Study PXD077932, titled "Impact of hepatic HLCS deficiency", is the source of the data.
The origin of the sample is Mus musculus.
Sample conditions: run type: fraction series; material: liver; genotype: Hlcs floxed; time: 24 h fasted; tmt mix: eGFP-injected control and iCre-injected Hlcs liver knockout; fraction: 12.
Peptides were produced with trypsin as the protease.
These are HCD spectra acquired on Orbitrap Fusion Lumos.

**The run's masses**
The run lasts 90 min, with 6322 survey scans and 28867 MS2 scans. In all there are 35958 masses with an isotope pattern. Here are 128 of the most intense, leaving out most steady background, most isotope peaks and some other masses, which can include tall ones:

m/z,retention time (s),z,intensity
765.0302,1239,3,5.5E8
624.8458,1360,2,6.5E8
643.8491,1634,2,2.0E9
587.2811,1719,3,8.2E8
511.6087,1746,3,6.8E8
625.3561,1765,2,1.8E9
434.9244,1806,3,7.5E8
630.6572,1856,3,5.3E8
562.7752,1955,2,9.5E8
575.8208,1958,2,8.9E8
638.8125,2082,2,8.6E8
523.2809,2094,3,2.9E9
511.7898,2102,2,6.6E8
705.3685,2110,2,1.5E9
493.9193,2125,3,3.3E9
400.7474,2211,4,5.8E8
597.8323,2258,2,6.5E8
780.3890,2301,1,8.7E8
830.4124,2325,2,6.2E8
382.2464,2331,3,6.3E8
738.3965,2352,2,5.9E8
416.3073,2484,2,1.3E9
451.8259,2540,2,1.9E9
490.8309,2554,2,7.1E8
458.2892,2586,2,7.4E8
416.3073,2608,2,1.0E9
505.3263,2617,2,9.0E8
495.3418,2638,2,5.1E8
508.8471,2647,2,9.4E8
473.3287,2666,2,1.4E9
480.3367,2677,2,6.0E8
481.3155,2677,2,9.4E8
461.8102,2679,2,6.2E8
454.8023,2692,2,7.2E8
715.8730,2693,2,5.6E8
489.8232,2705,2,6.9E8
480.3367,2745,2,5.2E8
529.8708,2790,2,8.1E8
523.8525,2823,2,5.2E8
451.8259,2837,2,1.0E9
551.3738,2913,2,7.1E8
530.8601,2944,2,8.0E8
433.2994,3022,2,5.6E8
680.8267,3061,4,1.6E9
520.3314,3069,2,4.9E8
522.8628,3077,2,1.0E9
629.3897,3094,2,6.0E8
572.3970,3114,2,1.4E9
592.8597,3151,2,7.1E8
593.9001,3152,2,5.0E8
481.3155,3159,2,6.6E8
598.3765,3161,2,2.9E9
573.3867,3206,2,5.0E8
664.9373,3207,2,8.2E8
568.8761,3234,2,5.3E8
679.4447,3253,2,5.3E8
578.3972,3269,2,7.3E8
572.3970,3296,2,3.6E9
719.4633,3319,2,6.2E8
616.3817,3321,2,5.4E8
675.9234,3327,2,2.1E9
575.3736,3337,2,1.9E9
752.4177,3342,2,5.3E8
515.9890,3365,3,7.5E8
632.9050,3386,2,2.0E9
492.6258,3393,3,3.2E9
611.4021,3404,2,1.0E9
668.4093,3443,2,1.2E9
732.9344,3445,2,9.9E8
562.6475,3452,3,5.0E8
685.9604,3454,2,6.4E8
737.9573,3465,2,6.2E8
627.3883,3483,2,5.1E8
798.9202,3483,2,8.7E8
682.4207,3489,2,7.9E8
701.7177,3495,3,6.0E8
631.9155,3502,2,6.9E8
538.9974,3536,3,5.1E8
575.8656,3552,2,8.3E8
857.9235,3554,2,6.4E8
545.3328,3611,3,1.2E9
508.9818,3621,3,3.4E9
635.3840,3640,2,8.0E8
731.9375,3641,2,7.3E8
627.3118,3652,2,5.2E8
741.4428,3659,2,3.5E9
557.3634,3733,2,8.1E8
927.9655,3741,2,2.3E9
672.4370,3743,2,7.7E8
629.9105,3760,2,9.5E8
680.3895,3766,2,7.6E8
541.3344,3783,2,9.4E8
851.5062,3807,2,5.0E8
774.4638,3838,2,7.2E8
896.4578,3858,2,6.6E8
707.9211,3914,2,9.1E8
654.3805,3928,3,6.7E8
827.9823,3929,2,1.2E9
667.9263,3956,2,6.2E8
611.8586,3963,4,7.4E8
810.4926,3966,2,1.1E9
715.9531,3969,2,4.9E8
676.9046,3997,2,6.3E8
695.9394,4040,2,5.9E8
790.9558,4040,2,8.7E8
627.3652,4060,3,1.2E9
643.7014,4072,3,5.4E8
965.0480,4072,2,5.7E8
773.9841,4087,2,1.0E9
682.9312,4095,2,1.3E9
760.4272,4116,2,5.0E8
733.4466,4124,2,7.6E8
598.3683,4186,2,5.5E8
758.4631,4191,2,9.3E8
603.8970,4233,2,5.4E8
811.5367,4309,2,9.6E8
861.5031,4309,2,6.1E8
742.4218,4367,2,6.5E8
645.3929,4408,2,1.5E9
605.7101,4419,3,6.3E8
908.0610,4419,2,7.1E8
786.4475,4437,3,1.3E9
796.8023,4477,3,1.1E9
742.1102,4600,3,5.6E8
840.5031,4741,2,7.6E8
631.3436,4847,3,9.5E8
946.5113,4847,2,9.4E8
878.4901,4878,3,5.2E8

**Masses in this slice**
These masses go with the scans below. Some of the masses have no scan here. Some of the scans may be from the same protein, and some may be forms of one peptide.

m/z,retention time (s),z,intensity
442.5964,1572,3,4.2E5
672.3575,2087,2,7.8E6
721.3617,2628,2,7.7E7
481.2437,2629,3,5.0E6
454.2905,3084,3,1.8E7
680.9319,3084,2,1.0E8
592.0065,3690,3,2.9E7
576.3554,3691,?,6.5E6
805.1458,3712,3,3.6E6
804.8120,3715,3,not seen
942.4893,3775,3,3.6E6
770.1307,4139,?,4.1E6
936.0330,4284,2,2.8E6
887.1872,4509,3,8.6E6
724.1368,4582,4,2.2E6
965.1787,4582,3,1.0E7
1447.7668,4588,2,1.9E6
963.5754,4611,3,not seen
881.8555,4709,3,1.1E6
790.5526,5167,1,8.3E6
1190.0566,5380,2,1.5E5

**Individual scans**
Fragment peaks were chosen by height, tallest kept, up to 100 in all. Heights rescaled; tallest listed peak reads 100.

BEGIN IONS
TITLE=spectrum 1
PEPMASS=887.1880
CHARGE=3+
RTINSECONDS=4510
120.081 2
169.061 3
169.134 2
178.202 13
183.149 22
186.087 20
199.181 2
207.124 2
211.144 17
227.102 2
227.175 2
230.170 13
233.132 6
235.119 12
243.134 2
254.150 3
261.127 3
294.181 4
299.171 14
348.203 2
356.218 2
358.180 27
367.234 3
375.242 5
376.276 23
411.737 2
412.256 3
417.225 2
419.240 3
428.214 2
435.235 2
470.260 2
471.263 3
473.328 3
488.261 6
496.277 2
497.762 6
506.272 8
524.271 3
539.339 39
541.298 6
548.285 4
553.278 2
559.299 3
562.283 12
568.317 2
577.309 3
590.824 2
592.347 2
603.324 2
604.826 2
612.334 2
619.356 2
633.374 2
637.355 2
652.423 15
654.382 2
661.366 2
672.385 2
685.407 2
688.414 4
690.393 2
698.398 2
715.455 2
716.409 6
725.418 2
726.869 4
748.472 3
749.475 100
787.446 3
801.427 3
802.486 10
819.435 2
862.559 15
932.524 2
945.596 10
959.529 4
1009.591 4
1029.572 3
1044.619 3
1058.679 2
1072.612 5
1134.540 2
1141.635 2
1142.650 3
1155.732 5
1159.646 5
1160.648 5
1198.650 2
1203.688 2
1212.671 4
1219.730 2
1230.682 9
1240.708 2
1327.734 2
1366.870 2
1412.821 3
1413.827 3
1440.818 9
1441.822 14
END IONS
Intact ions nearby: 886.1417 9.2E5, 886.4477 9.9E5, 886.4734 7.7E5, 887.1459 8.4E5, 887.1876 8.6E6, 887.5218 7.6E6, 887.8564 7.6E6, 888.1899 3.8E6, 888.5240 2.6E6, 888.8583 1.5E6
Match: ANLLEIAPHLSAPLPIM[+15.9949]LPLYK[+229.1629]
Match probability: 99%
From: Glycerol-3-phosphate dehydrogenase, mitochondrial (Gpd2, Q64521)
Fragment annotation:
169.061 b2-17
183.149 internal PL-28
186.087 b2
199.181 internal LL-28
207.124 internal PH-28
211.144 internal PL
227.175 internal LL
230.170 tag ion
233.132 internal IM[+15.9949]-28
235.119 internal PH
243.134 internal LE
261.127 internal IM[+15.9949]
299.171 b3
348.203 internal PHL
356.218 internal LLE
358.180 internal PIM[+15.9949]
375.242 y4^2
376.276 y1
412.256 b4
419.240 internal IAPH
435.235 internal PHLS
470.260 internal NLLE
471.263 b9-18^2
506.272 internal PHLSA
524.271 b5-17
539.339 y2
541.298 b5
568.317 internal PLPIM[+15.9949]
603.324 internal PHLSAP
637.355 b6-17
652.423 y3
654.382 b6
725.418 b7
749.475 y4
862.559 y5
945.596 y6-64
959.529 b9
1009.591 y6
1044.619 a10
1058.679 y7-64
1072.612 b10
1141.635 b11-18
1142.650 b21^2
1155.732 y8-64
1159.646 b11
1160.648 b11 iso1
1212.671 b12-18
1219.730 y8
1230.682 b12
1327.734 b13
1412.821 a14
1413.827 a14 iso1
1440.818 b14
1441.822 b14 iso1

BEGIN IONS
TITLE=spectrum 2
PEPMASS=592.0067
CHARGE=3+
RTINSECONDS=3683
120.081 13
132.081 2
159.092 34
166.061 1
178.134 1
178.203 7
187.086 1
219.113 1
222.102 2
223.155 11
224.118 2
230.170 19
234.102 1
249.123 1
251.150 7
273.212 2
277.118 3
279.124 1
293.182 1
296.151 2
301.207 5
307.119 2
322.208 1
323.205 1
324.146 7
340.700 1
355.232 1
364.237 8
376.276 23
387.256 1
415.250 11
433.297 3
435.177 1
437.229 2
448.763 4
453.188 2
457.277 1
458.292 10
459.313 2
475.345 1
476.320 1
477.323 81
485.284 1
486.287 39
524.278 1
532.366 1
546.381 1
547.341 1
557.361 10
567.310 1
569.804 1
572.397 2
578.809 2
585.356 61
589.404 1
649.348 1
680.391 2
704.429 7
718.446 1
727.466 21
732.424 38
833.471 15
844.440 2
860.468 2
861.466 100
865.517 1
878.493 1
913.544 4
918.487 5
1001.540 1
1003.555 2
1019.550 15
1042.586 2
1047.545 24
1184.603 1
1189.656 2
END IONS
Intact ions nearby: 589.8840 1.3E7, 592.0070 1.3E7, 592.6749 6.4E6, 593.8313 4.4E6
Match: [+229.1629]-ANAVFEWHITK[+229.1629]
Match probability: 99%
From: Peroxisomal multifunctional enzyme type 2 (Hsd17b4, P51660)
Fragment annotation:
120.081 immonium F
159.092 immonium W
223.155 internal HI-28
230.170 tag ion
249.123 internal FE-28
251.150 internal HI
273.212 a1
277.118 internal FE
296.151 internal WH-28
301.207 b1
324.146 internal WH
355.232 y4-18^2
364.237 y4^2
376.276 y1
387.256 a2
415.250 b2
435.177 internal EWH-18
437.229 internal WHI
448.763 y5-17^2
453.188 internal EWH
457.277 y5^2
458.292 a3
459.313 y2-18
477.323 y2
486.287 b3
557.361 a4
572.397 y3-18
585.356 b4
649.348 b9^2
680.391 y9^2
704.429 a5
727.466 y4
732.424 b5
833.471 a6
844.440 b6-17
861.466 b6
913.544 y5
1019.550 a7
1042.586 y6
1047.545 b7
1184.603 b8
1189.656 y7

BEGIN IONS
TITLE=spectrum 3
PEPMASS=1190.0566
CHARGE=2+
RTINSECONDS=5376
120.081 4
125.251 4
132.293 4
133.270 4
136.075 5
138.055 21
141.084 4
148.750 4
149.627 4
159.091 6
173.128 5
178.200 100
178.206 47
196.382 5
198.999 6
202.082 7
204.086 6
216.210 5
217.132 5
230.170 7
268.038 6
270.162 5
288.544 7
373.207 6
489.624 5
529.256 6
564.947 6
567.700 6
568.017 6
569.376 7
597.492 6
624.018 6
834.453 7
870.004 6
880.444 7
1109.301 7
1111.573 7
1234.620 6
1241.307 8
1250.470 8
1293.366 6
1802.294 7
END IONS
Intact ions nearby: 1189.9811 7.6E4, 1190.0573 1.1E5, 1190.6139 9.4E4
Match: unknown

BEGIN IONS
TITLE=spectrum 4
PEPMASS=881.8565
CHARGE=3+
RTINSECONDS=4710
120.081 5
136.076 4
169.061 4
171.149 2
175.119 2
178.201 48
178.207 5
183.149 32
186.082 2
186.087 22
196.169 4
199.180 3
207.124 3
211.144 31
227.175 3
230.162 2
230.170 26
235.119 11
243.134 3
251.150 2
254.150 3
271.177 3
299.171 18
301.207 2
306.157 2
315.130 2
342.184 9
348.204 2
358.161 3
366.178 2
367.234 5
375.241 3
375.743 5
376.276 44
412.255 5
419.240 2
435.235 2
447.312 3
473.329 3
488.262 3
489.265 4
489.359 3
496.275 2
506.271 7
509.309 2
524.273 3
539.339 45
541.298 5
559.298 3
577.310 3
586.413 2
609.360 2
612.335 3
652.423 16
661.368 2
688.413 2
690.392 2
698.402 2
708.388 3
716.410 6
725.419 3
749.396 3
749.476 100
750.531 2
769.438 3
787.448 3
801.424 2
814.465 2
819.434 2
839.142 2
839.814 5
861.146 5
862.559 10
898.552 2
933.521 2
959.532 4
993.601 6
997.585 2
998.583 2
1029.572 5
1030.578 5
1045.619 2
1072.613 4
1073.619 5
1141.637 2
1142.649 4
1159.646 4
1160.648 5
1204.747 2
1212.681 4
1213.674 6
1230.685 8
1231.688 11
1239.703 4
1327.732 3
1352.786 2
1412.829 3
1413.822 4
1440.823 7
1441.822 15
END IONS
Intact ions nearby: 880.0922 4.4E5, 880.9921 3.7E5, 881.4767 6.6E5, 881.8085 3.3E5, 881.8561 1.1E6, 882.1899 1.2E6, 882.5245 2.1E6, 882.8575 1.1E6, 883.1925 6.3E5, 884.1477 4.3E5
Against scan 1, the neutral mass is about 15.99 Da lighter. Recurring here: that scan's b13, b14, y1, y2, y3, y4, y4^2 and y5. Moved by the same mass: scan 1's y6 to 993.601.
Match: ANLLEIAPHLSAPLPIMLPLYK[+229.1629]
Match probability: 99%
From: Glycerol-3-phosphate dehydrogenase, mitochondrial (Gpd2, Q64521)
Fragment annotation:
136.076 immonium Y
169.061 b2-17
183.149 internal PL-28
186.087 b2
199.180 internal LL-28
207.124 internal PH-28
211.144 internal PL
227.175 internal LL
230.170 tag ion
235.119 internal PH
243.134 internal LE
251.150 internal HL
271.177 a3
299.171 b3
306.157 internal APH
342.184 internal PIM
348.204 internal PHL
375.241 y4^2
376.276 y1
412.255 b4
419.240 internal IAPH
435.235 internal PHLS
506.271 internal PHLSA
524.273 b5-17
539.339 y2
541.298 b5
652.423 y3
708.388 b7-17
725.419 b7
749.476 y4
769.438 b15^2
862.559 y5
959.532 b9
993.601 y6
1072.613 b10
1073.619 b10 iso1
1141.637 b11-18
1159.646 b11
1160.648 b11 iso1
1212.681 b12-18
1213.674 b12-18 iso1
1230.685 b12
1231.688 b12 iso1
1327.732 b13
1412.829 a14
1413.822 a14 iso1
1440.823 b14

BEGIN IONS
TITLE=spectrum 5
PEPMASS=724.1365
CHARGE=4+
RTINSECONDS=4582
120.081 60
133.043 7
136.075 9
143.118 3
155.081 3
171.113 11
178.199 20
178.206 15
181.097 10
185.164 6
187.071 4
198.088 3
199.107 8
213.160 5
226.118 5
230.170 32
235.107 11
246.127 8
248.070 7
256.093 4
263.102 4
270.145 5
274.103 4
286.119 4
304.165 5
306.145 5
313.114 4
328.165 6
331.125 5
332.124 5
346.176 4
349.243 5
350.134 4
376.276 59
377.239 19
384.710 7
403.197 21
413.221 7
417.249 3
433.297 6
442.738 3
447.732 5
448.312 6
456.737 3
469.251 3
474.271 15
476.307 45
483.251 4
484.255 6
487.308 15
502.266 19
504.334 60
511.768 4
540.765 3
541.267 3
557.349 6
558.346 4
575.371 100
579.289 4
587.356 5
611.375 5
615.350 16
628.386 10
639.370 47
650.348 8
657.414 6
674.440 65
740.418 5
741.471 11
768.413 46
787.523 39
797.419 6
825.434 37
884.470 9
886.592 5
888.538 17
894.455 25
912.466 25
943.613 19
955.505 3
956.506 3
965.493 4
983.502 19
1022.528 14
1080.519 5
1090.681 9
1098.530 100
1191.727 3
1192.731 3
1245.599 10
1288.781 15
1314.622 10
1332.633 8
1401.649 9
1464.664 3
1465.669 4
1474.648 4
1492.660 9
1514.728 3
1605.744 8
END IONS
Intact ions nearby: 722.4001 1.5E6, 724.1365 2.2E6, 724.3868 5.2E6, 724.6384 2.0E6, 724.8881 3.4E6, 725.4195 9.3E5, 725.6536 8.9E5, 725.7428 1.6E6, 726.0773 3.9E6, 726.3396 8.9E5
Match: [+229.1629]-FVYEGSADFSC[+57.0215]LPTFGVIVAQK[+229.1629]
Match probability: 99%
From: Peroxisomal multifunctional enzyme type 2 (Hsd17b4, P51660)
Fragment annotation:
120.081 immonium F
133.043 immonium C(cam)
136.075 immonium Y
143.118 internal VA-28
171.113 internal VA
181.097 internal PT-18
185.164 internal VI-28
187.071 internal EG
199.107 internal PT
213.160 internal VI
230.170 tag ion
235.107 internal FS
248.070 internal SC[+57.0215]
256.093 internal EGS-18
263.102 internal DF
274.103 internal EGS
304.165 internal FGV
306.145 internal TFG
328.165 internal PTF-18
331.125 internal GSAD
332.124 internal YEG-18
346.176 internal PTF
349.243 a1
350.134 internal YEG
376.276 y1
377.239 b1
403.197 internal PTFG
417.249 internal FGVI
448.312 a2
476.307 b2
487.308 y2-17
502.266 internal PTFGV
504.334 y2
558.346 y3-17
575.371 y3
611.375 a3
615.350 internal PTFGVI
639.370 b3
657.414 y4-17
674.440 y4
740.418 a4
768.413 b4
787.523 y5
825.434 b5
884.470 a6
886.592 y6
894.455 b6-18
912.466 b6
943.613 y7
955.505 a7
956.506 a7 iso1
965.493 b7-18
983.502 b7
1080.519 b8-18
1090.681 y8
1098.530 b8
1191.727 y9
1192.731 y9 iso1
1245.599 b9
1288.781 y10
1314.622 b10-18
1332.633 b10
1464.664 a11
1465.669 a11 iso1
1474.648 b11-18
1492.660 b11
1605.744 b12

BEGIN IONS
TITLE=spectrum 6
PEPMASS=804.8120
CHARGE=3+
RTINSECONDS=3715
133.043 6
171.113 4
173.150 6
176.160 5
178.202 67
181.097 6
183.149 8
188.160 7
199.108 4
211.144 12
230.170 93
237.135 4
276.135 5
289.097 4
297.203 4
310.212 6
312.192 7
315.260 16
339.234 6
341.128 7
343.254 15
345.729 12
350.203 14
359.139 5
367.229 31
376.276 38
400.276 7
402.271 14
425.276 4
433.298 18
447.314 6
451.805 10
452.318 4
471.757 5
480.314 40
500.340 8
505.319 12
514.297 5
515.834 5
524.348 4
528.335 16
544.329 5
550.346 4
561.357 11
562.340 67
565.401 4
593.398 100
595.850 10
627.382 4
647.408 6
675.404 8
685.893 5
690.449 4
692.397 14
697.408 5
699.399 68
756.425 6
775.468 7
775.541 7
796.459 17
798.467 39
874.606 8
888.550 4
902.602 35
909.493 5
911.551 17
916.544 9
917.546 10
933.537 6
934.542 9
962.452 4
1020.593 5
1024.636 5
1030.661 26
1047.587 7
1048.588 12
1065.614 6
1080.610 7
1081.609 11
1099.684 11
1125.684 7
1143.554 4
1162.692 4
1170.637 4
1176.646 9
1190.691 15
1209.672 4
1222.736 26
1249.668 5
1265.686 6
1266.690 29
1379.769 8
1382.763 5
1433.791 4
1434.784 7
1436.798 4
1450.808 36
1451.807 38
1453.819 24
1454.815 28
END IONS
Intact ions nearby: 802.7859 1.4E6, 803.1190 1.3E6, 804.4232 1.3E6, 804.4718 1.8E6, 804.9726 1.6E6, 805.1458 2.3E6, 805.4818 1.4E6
Match: [+229.1629]-HLLPLVQC[+57.0215]PTLIVHGEK[+229.1629]
Match probability: 99%
From: Serine hydrolase BPHL (Bphl, Q8R164)
Fragment annotation:
133.043 immonium C(cam)
171.113 internal PT-28
181.097 internal PT-18
183.149 internal LP-28
199.108 internal PT
211.144 internal LP
230.170 tag ion
237.135 internal VH
289.097 internal QC[+57.0215]
297.203 b3^2
310.212 internal PLV
312.192 internal PTL
339.234 a1
341.128 internal C[+57.0215]PT-18
345.729 b4^2
350.203 y4^2
359.139 internal C[+57.0215]PT
367.229 b1
376.276 y1
402.271 b5^2
425.276 internal PTLI
451.805 b6^2
452.318 a2
480.314 b2
505.319 y2
515.834 b7^2
524.348 internal PTLIV
544.329 y3-18
562.340 y3
565.401 a3
593.398 b3
595.850 b8^2
685.893 b10-18^2
690.449 b4
699.399 y4
798.467 y5
874.606 a6
902.602 b6
911.551 y6
1024.636 y7
1030.661 b7
1125.684 y8
1162.692 a8
1190.691 b8
1222.736 y9
1382.763 y10
Further peaks fit a co-eluting peptide: [+229.1629]-IGQFQLMQGK[+229.1629]/2 at m/z 804.47, with b2 400.276, y2 433.298, b3 528.335, y3 561.357, b4 675.404, y4 692.397, b6 916.544, y6 933.537, b7 1047.587, y7 1080.610, y9 1265.686

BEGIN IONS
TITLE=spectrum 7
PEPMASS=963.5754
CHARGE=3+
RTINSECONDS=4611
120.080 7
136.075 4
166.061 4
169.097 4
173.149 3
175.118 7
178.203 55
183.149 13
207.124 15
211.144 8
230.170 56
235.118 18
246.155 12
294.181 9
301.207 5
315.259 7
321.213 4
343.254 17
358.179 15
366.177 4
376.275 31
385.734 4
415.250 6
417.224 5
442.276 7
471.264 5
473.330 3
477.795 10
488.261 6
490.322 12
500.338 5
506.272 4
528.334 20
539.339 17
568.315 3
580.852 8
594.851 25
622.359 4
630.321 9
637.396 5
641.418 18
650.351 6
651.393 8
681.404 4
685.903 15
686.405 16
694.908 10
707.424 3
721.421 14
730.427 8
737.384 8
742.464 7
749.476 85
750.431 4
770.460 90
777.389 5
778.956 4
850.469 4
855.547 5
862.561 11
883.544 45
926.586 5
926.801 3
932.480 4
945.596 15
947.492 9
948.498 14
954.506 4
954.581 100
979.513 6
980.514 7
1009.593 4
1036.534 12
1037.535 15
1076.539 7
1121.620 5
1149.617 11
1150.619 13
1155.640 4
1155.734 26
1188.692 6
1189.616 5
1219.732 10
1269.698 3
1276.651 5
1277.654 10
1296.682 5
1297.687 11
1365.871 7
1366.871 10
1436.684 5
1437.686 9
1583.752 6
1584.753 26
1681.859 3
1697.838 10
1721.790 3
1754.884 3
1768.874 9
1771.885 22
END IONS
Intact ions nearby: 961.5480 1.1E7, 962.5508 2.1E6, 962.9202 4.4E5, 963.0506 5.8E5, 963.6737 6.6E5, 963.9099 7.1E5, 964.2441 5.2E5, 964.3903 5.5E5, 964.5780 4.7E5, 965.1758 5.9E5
Relative to scan 1, this peptide measures about 229.16 Da heavier. Shared peaks include scan 1's y1, y2, y4, y5, y6 and y8. Moved by the same mass: scan 1's b2 to 415.250, b3 to 528.334, b4 to 641.418, b5 to 770.460, b6 to 883.544.
Match: [+229.1629]-ANLLEIAPHLSAPLPIM[+15.9949]LPLYK[+229.1629]
Match probability: 99%
From: Glycerol-3-phosphate dehydrogenase, mitochondrial (Gpd2, Q64521)
Fragment annotation:
136.075 immonium Y
169.097 internal AP
183.149 internal PL-28
207.124 internal PH-28
211.144 internal PL
230.170 tag ion
235.118 internal PH
301.207 b1
358.179 internal PIM[+15.9949]
376.275 y1
415.250 b2
471.264 internal LPIM[+15.9949]
500.338 a3
506.272 internal PHLSA
528.334 b3
539.339 y2
568.315 internal PLPIM[+15.9949]
594.851 b9^2
641.418 b4
651.393 b10^2
681.404 internal PLPIM[+15.9949]L
685.903 b11-18^2
686.405 b11-18^2 iso1
694.908 b11^2
721.421 b12-18^2
730.427 b12^2
742.464 a5
749.476 y4
770.460 b5
778.956 b13^2
855.547 a6
862.561 y5
883.544 b6
926.586 a7
945.596 y6-64
954.581 b7
1009.593 y6
1155.734 y8-64
1188.692 b9
1219.732 y8
1365.871 y10-64
1366.871 y10-64 iso1

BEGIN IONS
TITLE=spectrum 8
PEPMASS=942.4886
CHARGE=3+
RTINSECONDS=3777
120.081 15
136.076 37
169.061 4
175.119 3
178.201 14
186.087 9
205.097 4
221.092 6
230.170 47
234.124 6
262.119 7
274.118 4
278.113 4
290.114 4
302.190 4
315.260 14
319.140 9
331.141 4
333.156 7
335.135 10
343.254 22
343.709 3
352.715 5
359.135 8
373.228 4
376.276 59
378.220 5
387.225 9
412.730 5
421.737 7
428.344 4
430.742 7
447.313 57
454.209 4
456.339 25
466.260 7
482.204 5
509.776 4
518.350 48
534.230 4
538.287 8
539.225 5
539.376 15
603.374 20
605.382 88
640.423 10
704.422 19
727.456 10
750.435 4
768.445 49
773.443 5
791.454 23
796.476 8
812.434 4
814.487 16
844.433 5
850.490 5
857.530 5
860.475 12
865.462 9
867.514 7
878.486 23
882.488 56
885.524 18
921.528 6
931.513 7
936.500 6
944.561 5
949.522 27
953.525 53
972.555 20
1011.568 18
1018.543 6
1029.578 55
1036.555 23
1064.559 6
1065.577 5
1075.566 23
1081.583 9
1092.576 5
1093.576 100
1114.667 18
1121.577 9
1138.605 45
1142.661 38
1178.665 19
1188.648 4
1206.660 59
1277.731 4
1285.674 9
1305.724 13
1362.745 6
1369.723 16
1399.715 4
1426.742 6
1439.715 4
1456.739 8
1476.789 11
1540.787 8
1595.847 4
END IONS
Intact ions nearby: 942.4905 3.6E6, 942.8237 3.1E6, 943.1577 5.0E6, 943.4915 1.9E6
Match: [+229.1629]-ILM[+15.9949]TSSASGIYGNFGQANYSAAK[+229.1629]
Match probability: 99%
From: Peroxisomal multifunctional enzyme type 2 (Hsd17b4, P51660)
Fragment annotation:
120.081 immonium F
136.076 immonium Y
186.087 internal GQ
205.097 internal FG
221.092 internal YG
230.170 tag ion
234.124 internal NF-28
262.119 internal NF
278.113 internal NY
315.260 a1
319.140 internal GNF
333.156 internal FGQ
335.135 internal YGN
343.254 b1
376.276 y1
428.344 a2
447.313 y2
456.339 b2
482.204 internal YGNF
518.350 y3
539.376 b3-64
603.374 b3
605.382 y4
640.423 b4-64
704.422 b4
727.456 b5-64
750.435 y5-18
768.445 y5
773.443 b5-18
791.454 b5
814.487 b6-64
850.490 a6
860.475 b6-18
865.462 y6-17
878.486 b6
882.488 y6
885.524 b7-64
921.528 a7
931.513 b7-18
949.522 b7
953.525 y7
972.555 b8-64
1018.543 b8-18
1029.578 b9-64
1036.555 b8
1064.559 y8-17
1065.577 a9
1075.566 b9-18
1081.583 y8
1093.576 b9
1121.577 y9-17
1138.605 y9
1142.661 b10-64
1178.665 a10
1188.648 b10-18
1206.660 b10
1285.674 y10
1305.724 b11-64
1362.745 b12-64
1369.723 b11
1399.715 y11
1426.742 b12
1439.715 y12-17
1456.739 y12
1476.789 b13-64
1540.787 b13

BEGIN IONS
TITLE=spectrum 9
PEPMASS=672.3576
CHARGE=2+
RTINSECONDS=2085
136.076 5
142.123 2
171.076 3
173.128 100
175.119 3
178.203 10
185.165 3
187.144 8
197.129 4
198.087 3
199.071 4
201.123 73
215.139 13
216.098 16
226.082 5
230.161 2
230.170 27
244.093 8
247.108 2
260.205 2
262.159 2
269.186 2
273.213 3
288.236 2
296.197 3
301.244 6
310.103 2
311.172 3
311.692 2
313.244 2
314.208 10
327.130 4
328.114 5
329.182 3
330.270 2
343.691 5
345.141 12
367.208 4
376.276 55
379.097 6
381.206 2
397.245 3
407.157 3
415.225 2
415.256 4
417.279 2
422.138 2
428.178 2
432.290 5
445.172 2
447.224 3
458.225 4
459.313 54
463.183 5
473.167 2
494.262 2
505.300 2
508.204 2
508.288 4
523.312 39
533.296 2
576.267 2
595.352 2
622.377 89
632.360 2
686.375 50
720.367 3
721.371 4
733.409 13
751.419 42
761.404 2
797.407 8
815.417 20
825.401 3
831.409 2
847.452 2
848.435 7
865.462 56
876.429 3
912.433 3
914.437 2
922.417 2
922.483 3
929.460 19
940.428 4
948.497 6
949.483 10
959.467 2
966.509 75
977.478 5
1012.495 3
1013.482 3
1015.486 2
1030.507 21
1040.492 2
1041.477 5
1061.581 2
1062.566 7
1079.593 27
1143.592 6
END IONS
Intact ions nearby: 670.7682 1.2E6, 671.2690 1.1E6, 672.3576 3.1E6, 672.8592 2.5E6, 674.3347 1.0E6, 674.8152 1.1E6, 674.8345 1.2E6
Match: TVITNEYM[+15.9949]K[+229.1629]
Match probability: 99%
From: Phosphatidylinositol transfer protein alpha isoform (Pitpna, P53810)
Fragment annotation:
136.076 immonium Y
173.128 a2
201.123 b2
230.170 tag ion
296.197 b3-18
311.172 internal ITN-18
314.208 b3
327.130 internal TNE-18
329.182 internal ITN
345.141 internal TNE
376.276 y1
397.245 b4-18
407.157 internal NEY
415.256 b4
458.225 internal ITNE
459.313 y2-64
505.300 y2-18
508.204 internal TNEY
523.312 y2
622.377 y3-64
686.375 y3
751.419 y4-64
797.407 y4-18
815.417 y4
865.462 y5-64
912.433 y5-17
929.460 y5
966.509 y6-64
1012.495 y6-18
1013.482 y6-17
1030.507 y6
1079.593 y7-64
1143.592 y7

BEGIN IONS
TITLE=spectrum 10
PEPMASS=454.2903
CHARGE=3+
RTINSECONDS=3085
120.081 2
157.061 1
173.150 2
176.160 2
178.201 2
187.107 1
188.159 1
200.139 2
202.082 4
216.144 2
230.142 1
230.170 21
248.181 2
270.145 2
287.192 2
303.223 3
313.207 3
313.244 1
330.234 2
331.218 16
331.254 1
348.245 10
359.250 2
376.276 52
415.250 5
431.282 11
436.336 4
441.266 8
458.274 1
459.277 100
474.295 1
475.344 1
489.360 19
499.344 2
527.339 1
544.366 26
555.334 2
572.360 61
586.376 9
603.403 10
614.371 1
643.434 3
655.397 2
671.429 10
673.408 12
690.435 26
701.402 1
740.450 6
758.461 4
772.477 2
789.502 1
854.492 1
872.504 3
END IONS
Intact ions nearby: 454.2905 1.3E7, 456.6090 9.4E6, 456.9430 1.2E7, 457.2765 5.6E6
Match: [+229.1629]-TQLVSNLK[+229.1629]
Match probability: 99%
From: Aspartate aminotransferase, mitochondrial (Got2, P05202)
Fragment annotation:
187.107 internal VS
202.082 internal SN
230.170 tag ion
303.223 a1
331.218 b1
359.250 y1-17
376.276 y1
431.282 a2
441.266 b2-18
459.277 b2
489.360 y2
544.366 a3
555.334 b3-17
572.360 b3
586.376 y3-17
603.403 y3
643.434 a4
671.429 b4
673.408 y4-17
690.435 y4
740.450 b5-18
758.461 b5
772.477 y5-17
789.502 y5
854.492 b6-18
872.504 b6

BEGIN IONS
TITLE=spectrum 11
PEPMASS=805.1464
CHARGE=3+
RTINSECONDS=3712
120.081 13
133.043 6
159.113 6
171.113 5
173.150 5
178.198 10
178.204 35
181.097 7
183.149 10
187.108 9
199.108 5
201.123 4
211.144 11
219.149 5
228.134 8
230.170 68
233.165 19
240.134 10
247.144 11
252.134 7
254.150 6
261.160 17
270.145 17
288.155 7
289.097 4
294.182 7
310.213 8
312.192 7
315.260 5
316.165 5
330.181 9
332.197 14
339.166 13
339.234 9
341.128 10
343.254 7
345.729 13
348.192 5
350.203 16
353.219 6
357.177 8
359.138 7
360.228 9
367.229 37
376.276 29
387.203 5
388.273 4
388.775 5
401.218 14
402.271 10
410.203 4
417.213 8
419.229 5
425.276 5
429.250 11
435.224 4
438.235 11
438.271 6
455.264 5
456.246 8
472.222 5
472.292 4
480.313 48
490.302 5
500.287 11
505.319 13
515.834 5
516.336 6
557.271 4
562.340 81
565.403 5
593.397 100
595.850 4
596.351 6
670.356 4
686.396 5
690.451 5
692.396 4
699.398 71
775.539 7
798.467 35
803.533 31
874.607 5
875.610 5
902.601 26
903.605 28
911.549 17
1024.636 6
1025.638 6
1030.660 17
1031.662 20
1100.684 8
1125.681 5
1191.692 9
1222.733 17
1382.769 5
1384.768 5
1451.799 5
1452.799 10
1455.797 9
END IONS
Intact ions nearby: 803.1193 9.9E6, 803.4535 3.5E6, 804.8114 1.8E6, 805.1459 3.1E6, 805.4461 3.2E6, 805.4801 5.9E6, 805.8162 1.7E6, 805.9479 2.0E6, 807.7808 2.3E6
Match: [+229.1629]-HLLPLVQC[+57.0215]PTLIVHGEK[+229.1629] with an M+1 precursor
Match probability: 99%
From: Serine hydrolase BPHL (Bphl, Q8R164)
Fragment annotation:
133.043 immonium C(cam)
171.113 internal PT-28
181.097 internal PT-18
183.149 internal LP-28
199.108 internal PT
211.144 internal LP
228.134 internal VQ
230.170 tag ion
289.097 internal QC[+57.0215]
294.182 internal PTL-18
310.213 internal PLV
312.192 internal PTL
339.234 a1
341.128 internal C[+57.0215]PT-18
345.729 b4^2
350.203 y4^2
359.138 internal C[+57.0215]PT
367.229 b1
376.276 y1
402.271 b5^2
425.276 internal PTLI
438.271 internal PLVQ
472.222 internal C[+57.0215]PTL
480.313 b2
505.319 y2
515.834 b7^2
516.336 b7^2 iso1
562.340 y3
565.403 a3
593.397 b3
595.850 b8^2
596.351 b8^2 iso1
690.451 b4
699.398 y4
775.539 a5
798.467 y5
803.533 b5
874.607 a6
875.610 a6 iso1
902.601 b6
903.605 b6 iso1
911.549 y6
1024.636 y7
1025.638 y7 iso1
1030.660 b7
1031.662 b7 iso1
1125.681 y8
1222.733 y9
1382.769 y10

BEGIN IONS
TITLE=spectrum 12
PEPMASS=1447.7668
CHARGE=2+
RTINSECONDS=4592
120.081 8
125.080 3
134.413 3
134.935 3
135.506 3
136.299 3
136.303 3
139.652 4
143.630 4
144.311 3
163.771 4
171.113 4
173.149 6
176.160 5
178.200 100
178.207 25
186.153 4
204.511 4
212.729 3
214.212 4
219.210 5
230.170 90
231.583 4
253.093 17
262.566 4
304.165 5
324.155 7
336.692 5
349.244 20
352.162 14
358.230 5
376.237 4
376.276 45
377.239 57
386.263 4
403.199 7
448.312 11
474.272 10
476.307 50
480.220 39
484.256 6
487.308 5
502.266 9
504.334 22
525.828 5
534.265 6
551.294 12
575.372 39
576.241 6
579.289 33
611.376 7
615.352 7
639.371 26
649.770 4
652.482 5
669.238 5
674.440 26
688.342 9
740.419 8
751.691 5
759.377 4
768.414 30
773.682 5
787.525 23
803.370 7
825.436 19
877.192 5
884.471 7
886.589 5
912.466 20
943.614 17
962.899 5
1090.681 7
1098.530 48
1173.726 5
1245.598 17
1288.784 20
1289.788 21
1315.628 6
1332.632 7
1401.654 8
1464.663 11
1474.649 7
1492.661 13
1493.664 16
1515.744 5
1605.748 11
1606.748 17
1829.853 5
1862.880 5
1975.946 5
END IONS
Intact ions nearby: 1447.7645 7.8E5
Match: [+229.1629]-FVYEGSADFSC[+57.0215]LPTFGVIVAQK[+229.1629] with an M+1 precursor
Match probability: 99%
From: Peroxisomal multifunctional enzyme type 2 (Hsd17b4, P51660)
Fragment annotation:
120.081 immonium F
171.113 internal VA
230.170 tag ion
304.165 internal FGV
349.244 a1
376.276 y1
377.239 b1
403.199 internal PTFG
448.312 a2
476.307 b2
487.308 y2-17
502.266 internal PTFGV
504.334 y2
575.372 y3
611.376 a3
615.352 internal PTFGVI
639.371 b3
674.440 y4
740.419 a4
768.414 b4
787.525 y5
825.436 b5
884.471 a6
886.589 y6
912.466 b6
943.614 y7
1090.681 y8
1098.530 b8
1173.726 y9-18
1245.598 b9
1288.784 y10
1289.788 y10 iso1
1332.632 b10
1464.663 a11
1474.649 b11-18
1492.661 b11
1493.664 b11 iso1
1605.748 b12
1606.748 b12 iso1

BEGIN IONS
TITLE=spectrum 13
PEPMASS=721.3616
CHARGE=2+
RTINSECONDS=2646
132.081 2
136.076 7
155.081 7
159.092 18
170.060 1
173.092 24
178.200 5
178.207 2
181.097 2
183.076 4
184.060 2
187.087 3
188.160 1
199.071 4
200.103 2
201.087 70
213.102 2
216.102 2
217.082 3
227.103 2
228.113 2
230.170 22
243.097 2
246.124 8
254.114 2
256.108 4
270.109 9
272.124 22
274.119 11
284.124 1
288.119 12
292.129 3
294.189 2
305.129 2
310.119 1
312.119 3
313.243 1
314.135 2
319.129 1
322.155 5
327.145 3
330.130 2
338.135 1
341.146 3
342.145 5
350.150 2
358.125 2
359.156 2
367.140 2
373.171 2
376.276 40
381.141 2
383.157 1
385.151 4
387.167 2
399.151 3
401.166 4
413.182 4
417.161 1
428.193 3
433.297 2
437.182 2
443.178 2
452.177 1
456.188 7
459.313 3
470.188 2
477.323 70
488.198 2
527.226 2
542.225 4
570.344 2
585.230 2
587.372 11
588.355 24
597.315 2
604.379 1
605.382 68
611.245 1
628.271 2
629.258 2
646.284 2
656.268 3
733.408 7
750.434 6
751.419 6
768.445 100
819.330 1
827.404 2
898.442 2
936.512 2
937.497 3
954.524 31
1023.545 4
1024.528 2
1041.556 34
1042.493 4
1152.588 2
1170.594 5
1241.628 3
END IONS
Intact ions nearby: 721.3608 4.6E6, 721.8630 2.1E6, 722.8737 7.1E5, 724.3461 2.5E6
Match: AEAESWYQTK[+229.1629]
Match probability: 99%
From: Keratin, type II cytoskeletal 6A (KRT6A, P02538, Homo sapiens) (or a close relative), a common contaminant
Fragment annotation:
136.076 immonium Y
159.092 immonium W
173.092 a2
183.076 b2-18
199.071 internal ES-18
201.087 b2
217.082 internal ES
230.170 tag ion
246.124 internal SW-28
254.114 b3-18
256.108 internal SW-18
270.109 internal AES-18
272.124 b3
274.119 internal SW
288.119 internal AES
292.129 internal YQ
312.119 internal EAE-18
322.155 internal WY-28
330.130 internal EAE
350.150 internal WY
373.171 a4
376.276 y1
383.157 b4-18
401.166 b4
417.161 internal EAES
437.182 internal SWY
459.313 y2-18
470.188 b5-18
477.323 y2
488.198 b5
587.372 y3-18
588.355 y3-17
605.382 y3
656.268 b6-18
750.434 y4-18
751.419 y4-17
768.445 y4
819.330 b7-18
936.512 y5-18
937.497 y5-17
954.524 y5
1023.545 y6-18
1024.528 y6-17
1041.556 y6
1152.588 y7-18
1170.594 y7
1241.628 y8

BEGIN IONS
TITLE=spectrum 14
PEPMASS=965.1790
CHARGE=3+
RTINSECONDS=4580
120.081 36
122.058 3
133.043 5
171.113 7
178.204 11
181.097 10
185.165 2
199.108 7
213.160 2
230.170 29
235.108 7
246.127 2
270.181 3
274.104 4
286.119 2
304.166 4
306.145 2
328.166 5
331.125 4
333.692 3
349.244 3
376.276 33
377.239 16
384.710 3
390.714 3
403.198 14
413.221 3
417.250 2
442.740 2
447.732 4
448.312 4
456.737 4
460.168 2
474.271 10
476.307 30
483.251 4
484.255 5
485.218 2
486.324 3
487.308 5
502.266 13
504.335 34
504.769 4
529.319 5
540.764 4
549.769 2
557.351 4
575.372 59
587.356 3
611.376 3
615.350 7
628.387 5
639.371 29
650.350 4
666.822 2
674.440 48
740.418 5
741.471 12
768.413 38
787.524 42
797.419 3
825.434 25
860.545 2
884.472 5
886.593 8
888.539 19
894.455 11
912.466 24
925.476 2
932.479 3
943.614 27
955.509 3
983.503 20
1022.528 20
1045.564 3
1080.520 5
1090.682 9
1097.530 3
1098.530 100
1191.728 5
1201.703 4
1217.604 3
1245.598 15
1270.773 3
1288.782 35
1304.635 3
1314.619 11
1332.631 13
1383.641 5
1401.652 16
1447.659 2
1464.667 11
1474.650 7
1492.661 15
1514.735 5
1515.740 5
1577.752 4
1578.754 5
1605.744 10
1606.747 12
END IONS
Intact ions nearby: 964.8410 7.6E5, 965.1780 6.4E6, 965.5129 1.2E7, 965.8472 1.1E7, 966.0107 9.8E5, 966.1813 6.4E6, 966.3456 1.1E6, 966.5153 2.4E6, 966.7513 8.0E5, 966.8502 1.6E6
The same neutral mass as scan 5, at another charge and at about the same time. Shared peaks include that scan's y3, y4, y5, y6, y7, y8, y9 and y10.
Match: [+229.1629]-FVYEGSADFSC[+57.0215]LPTFGVIVAQK[+229.1629]
Match probability: 99%
From: Peroxisomal multifunctional enzyme type 2 (Hsd17b4, P51660)
Fragment annotation:
120.081 immonium F
133.043 immonium C(cam)
171.113 internal VA
181.097 internal PT-18
185.165 internal VI-28
199.108 internal PT
213.160 internal VI
230.170 tag ion
235.108 internal FS
270.181 internal GVI
274.104 internal EGS
304.166 internal FGV
306.145 internal TFG
331.125 internal GSAD
349.244 a1
376.276 y1
377.239 b1
403.198 internal PTFG
417.250 internal FGVI
448.312 a2
476.307 b2
486.324 y2-18
487.308 y2-17
502.266 internal PTFGV
504.335 y2
575.372 y3
611.376 a3
615.350 internal PTFGVI
639.371 b3
674.440 y4
740.418 a4
768.413 b4
787.524 y5
825.434 b5
884.472 a6
886.593 y6
894.455 b6-18
912.466 b6
943.614 y7
955.509 a7
983.503 b7
1080.520 b8-18
1090.682 y8
1098.530 b8
1191.728 y9
1217.604 a9
1245.598 b9
1270.773 y10-18
1288.782 y10
1304.635 a10
1314.619 b10-18
1332.631 b10
1464.667 a11
1474.650 b11-18
1492.661 b11
1577.752 a12
1578.754 a12 iso1
1605.744 b12
1606.747 b12 iso1

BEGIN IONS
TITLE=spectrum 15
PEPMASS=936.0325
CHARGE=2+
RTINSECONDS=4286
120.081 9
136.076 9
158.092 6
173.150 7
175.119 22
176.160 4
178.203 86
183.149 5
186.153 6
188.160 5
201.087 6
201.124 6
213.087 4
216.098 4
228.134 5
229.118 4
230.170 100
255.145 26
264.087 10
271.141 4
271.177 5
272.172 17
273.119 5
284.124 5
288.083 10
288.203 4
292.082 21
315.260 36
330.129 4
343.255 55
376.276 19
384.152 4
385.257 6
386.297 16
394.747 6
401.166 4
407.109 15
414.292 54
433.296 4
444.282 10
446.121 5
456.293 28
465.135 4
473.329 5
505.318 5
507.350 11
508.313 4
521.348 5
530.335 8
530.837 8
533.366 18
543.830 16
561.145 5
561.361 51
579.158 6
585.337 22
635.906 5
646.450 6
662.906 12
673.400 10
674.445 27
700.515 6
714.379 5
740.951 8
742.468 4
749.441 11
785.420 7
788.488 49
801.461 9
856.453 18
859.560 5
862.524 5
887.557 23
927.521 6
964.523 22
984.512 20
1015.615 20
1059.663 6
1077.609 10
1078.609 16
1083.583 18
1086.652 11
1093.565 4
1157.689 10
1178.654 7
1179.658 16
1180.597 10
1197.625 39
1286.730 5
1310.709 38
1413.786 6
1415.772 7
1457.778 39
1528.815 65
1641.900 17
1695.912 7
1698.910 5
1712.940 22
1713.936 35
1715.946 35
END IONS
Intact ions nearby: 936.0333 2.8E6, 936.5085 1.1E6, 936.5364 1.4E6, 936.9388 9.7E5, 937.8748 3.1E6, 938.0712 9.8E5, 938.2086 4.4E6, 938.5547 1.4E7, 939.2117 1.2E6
Match: [+229.1629]-LAFLNVQAAEEALPR
Match probability: 99%
From: Glycerol-3-phosphate dehydrogenase, mitochondrial (Gpd2, Q64521)
Fragment annotation:
120.081 immonium F
158.092 y1-17
175.119 y1
201.087 internal AE
228.134 internal LN
230.170 tag ion
255.145 y2-17
271.141 internal QAA
272.172 y2
315.260 a1
330.129 internal AEE
343.255 b1
385.257 y3
386.297 a2
401.166 internal AAEE
414.292 b2
456.293 y4
533.366 a3
561.361 b3
585.337 y5
646.450 a4
674.445 b4
714.379 y6
785.420 y7
788.488 b5
856.453 y8
859.560 a6
887.557 b6
927.521 prec-17^2
984.512 y9
1015.615 b7
1083.583 y10
1086.652 b8
1157.689 b9
1180.597 y11-17
1197.625 y11
1286.730 b10
1310.709 y12
1415.772 b11
1457.778 y13
1528.815 y14

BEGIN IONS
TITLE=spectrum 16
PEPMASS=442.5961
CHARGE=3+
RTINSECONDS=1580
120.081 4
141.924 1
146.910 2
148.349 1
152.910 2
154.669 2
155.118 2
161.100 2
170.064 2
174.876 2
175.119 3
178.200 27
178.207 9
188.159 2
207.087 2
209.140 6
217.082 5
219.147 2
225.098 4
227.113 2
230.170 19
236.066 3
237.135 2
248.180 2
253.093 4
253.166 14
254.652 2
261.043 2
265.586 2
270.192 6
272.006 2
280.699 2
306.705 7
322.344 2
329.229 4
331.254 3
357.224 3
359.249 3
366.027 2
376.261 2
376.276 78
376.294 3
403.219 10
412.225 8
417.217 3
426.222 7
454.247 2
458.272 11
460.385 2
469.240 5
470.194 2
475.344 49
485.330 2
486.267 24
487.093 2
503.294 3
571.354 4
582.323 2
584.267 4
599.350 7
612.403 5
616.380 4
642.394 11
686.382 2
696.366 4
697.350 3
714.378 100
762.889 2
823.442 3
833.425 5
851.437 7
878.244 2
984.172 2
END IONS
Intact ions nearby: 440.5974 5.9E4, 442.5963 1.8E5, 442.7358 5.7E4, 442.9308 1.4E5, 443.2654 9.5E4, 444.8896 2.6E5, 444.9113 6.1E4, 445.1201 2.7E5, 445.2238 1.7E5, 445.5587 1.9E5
Match: LRSEIDHVK[+229.1629]
Match probability: 99%
From: Keratin, type II cytoskeletal 6A (KRT6A, P02538, Homo sapiens) (or a close relative), a common contaminant
Fragment annotation:
209.140 internal HV-28
217.082 internal SE
225.098 internal DH-28
230.170 tag ion
237.135 internal HV
253.093 internal DH
253.166 b2-17
270.192 b2
306.705 y3^2
329.229 a3
357.224 b3
359.249 y1-17
376.276 y1
417.217 b7-18^2
426.222 b7^2
458.272 a4
469.240 b4-17
475.344 y2
486.267 b4
571.354 a5
582.323 b5-17
599.350 b5
612.403 y3
686.382 a6
696.366 b6-18
697.350 b6-17
714.378 b6
823.442 a7
833.425 b7-18
851.437 b7

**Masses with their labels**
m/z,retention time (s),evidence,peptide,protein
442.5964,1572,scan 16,LRSEIDHVK[+229.1629],"KRT6A of Homo sapiens (or a close relative), a contaminant"
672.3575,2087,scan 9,TVITNEYM[+15.9949]K[+229.1629],Pitpna
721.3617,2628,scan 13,AEAESWYQTK[+229.1629],"KRT6A of Homo sapiens (or a close relative), a contaminant"
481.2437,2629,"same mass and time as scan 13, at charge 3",AEAESWYQTK[+229.1629],"KRT6A of Homo sapiens (or a close relative), a contaminant"
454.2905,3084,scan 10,[+229.1629]-TQLVSNLK[+229.1629],Got2
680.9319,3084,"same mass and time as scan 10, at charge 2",[+229.1629]-TQLVSNLK[+229.1629],Got2
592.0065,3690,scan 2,[+229.1629]-ANAVFEWHITK[+229.1629],Hsd17b4
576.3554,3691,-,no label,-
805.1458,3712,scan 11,[+229.1629]-HLLPLVQC[+57.0215]PTLIVHGEK[+229.1629] with an M+1 precursor,Bphl
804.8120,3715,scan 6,[+229.1629]-HLLPLVQC[+57.0215]PTLIVHGEK[+229.1629],Bphl
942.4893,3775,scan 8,[+229.1629]-ILM[+15.9949]TSSASGIYGNFGQANYSAAK[+229.1629],Hsd17b4
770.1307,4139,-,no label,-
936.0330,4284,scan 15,[+229.1629]-LAFLNVQAAEEALPR,Gpd2
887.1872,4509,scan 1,ANLLEIAPHLSAPLPIM[+15.9949]LPLYK[+229.1629],Gpd2
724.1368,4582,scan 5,[+229.1629]-FVYEGSADFSC[+57.0215]LPTFGVIVAQK[+229.1629],Hsd17b4
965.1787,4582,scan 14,[+229.1629]-FVYEGSADFSC[+57.0215]LPTFGVIVAQK[+229.1629],Hsd17b4
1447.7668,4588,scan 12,[+229.1629]-FVYEGSADFSC[+57.0215]LPTFGVIVAQK[+229.1629] with an M+1 precursor,Hsd17b4
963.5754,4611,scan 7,[+229.1629]-ANLLEIAPHLSAPLPIM[+15.9949]LPLYK[+229.1629],Gpd2
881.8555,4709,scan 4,ANLLEIAPHLSAPLPIMLPLYK[+229.1629],Gpd2
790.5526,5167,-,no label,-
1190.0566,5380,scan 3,no label,-

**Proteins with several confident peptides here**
- Scans 1, 4, 7 and 15: 2 peptides of Glycerol-3-phosphate dehydrogenase, mitochondrial (Gpd2, Q64521). These scans cover residues 145-166 and 558-572 of its 727 residues.
- Scans 2, 5, 8, 12 and 14: 3 peptides of Peroxisomal multifunctional enzyme type 2 (Hsd17b4, P51660). These scans cover residues 146-168, 362-383 and 645-655 of its 735 residues.
- Scans 13 and 16: 2 peptides of Keratin, type II cytoskeletal 6A (KRT6A, P02538, Homo sapiens), a common contaminant. These scans cover residues 350-359 and 391-399 of its 564 residues. Each could also come from a close relative.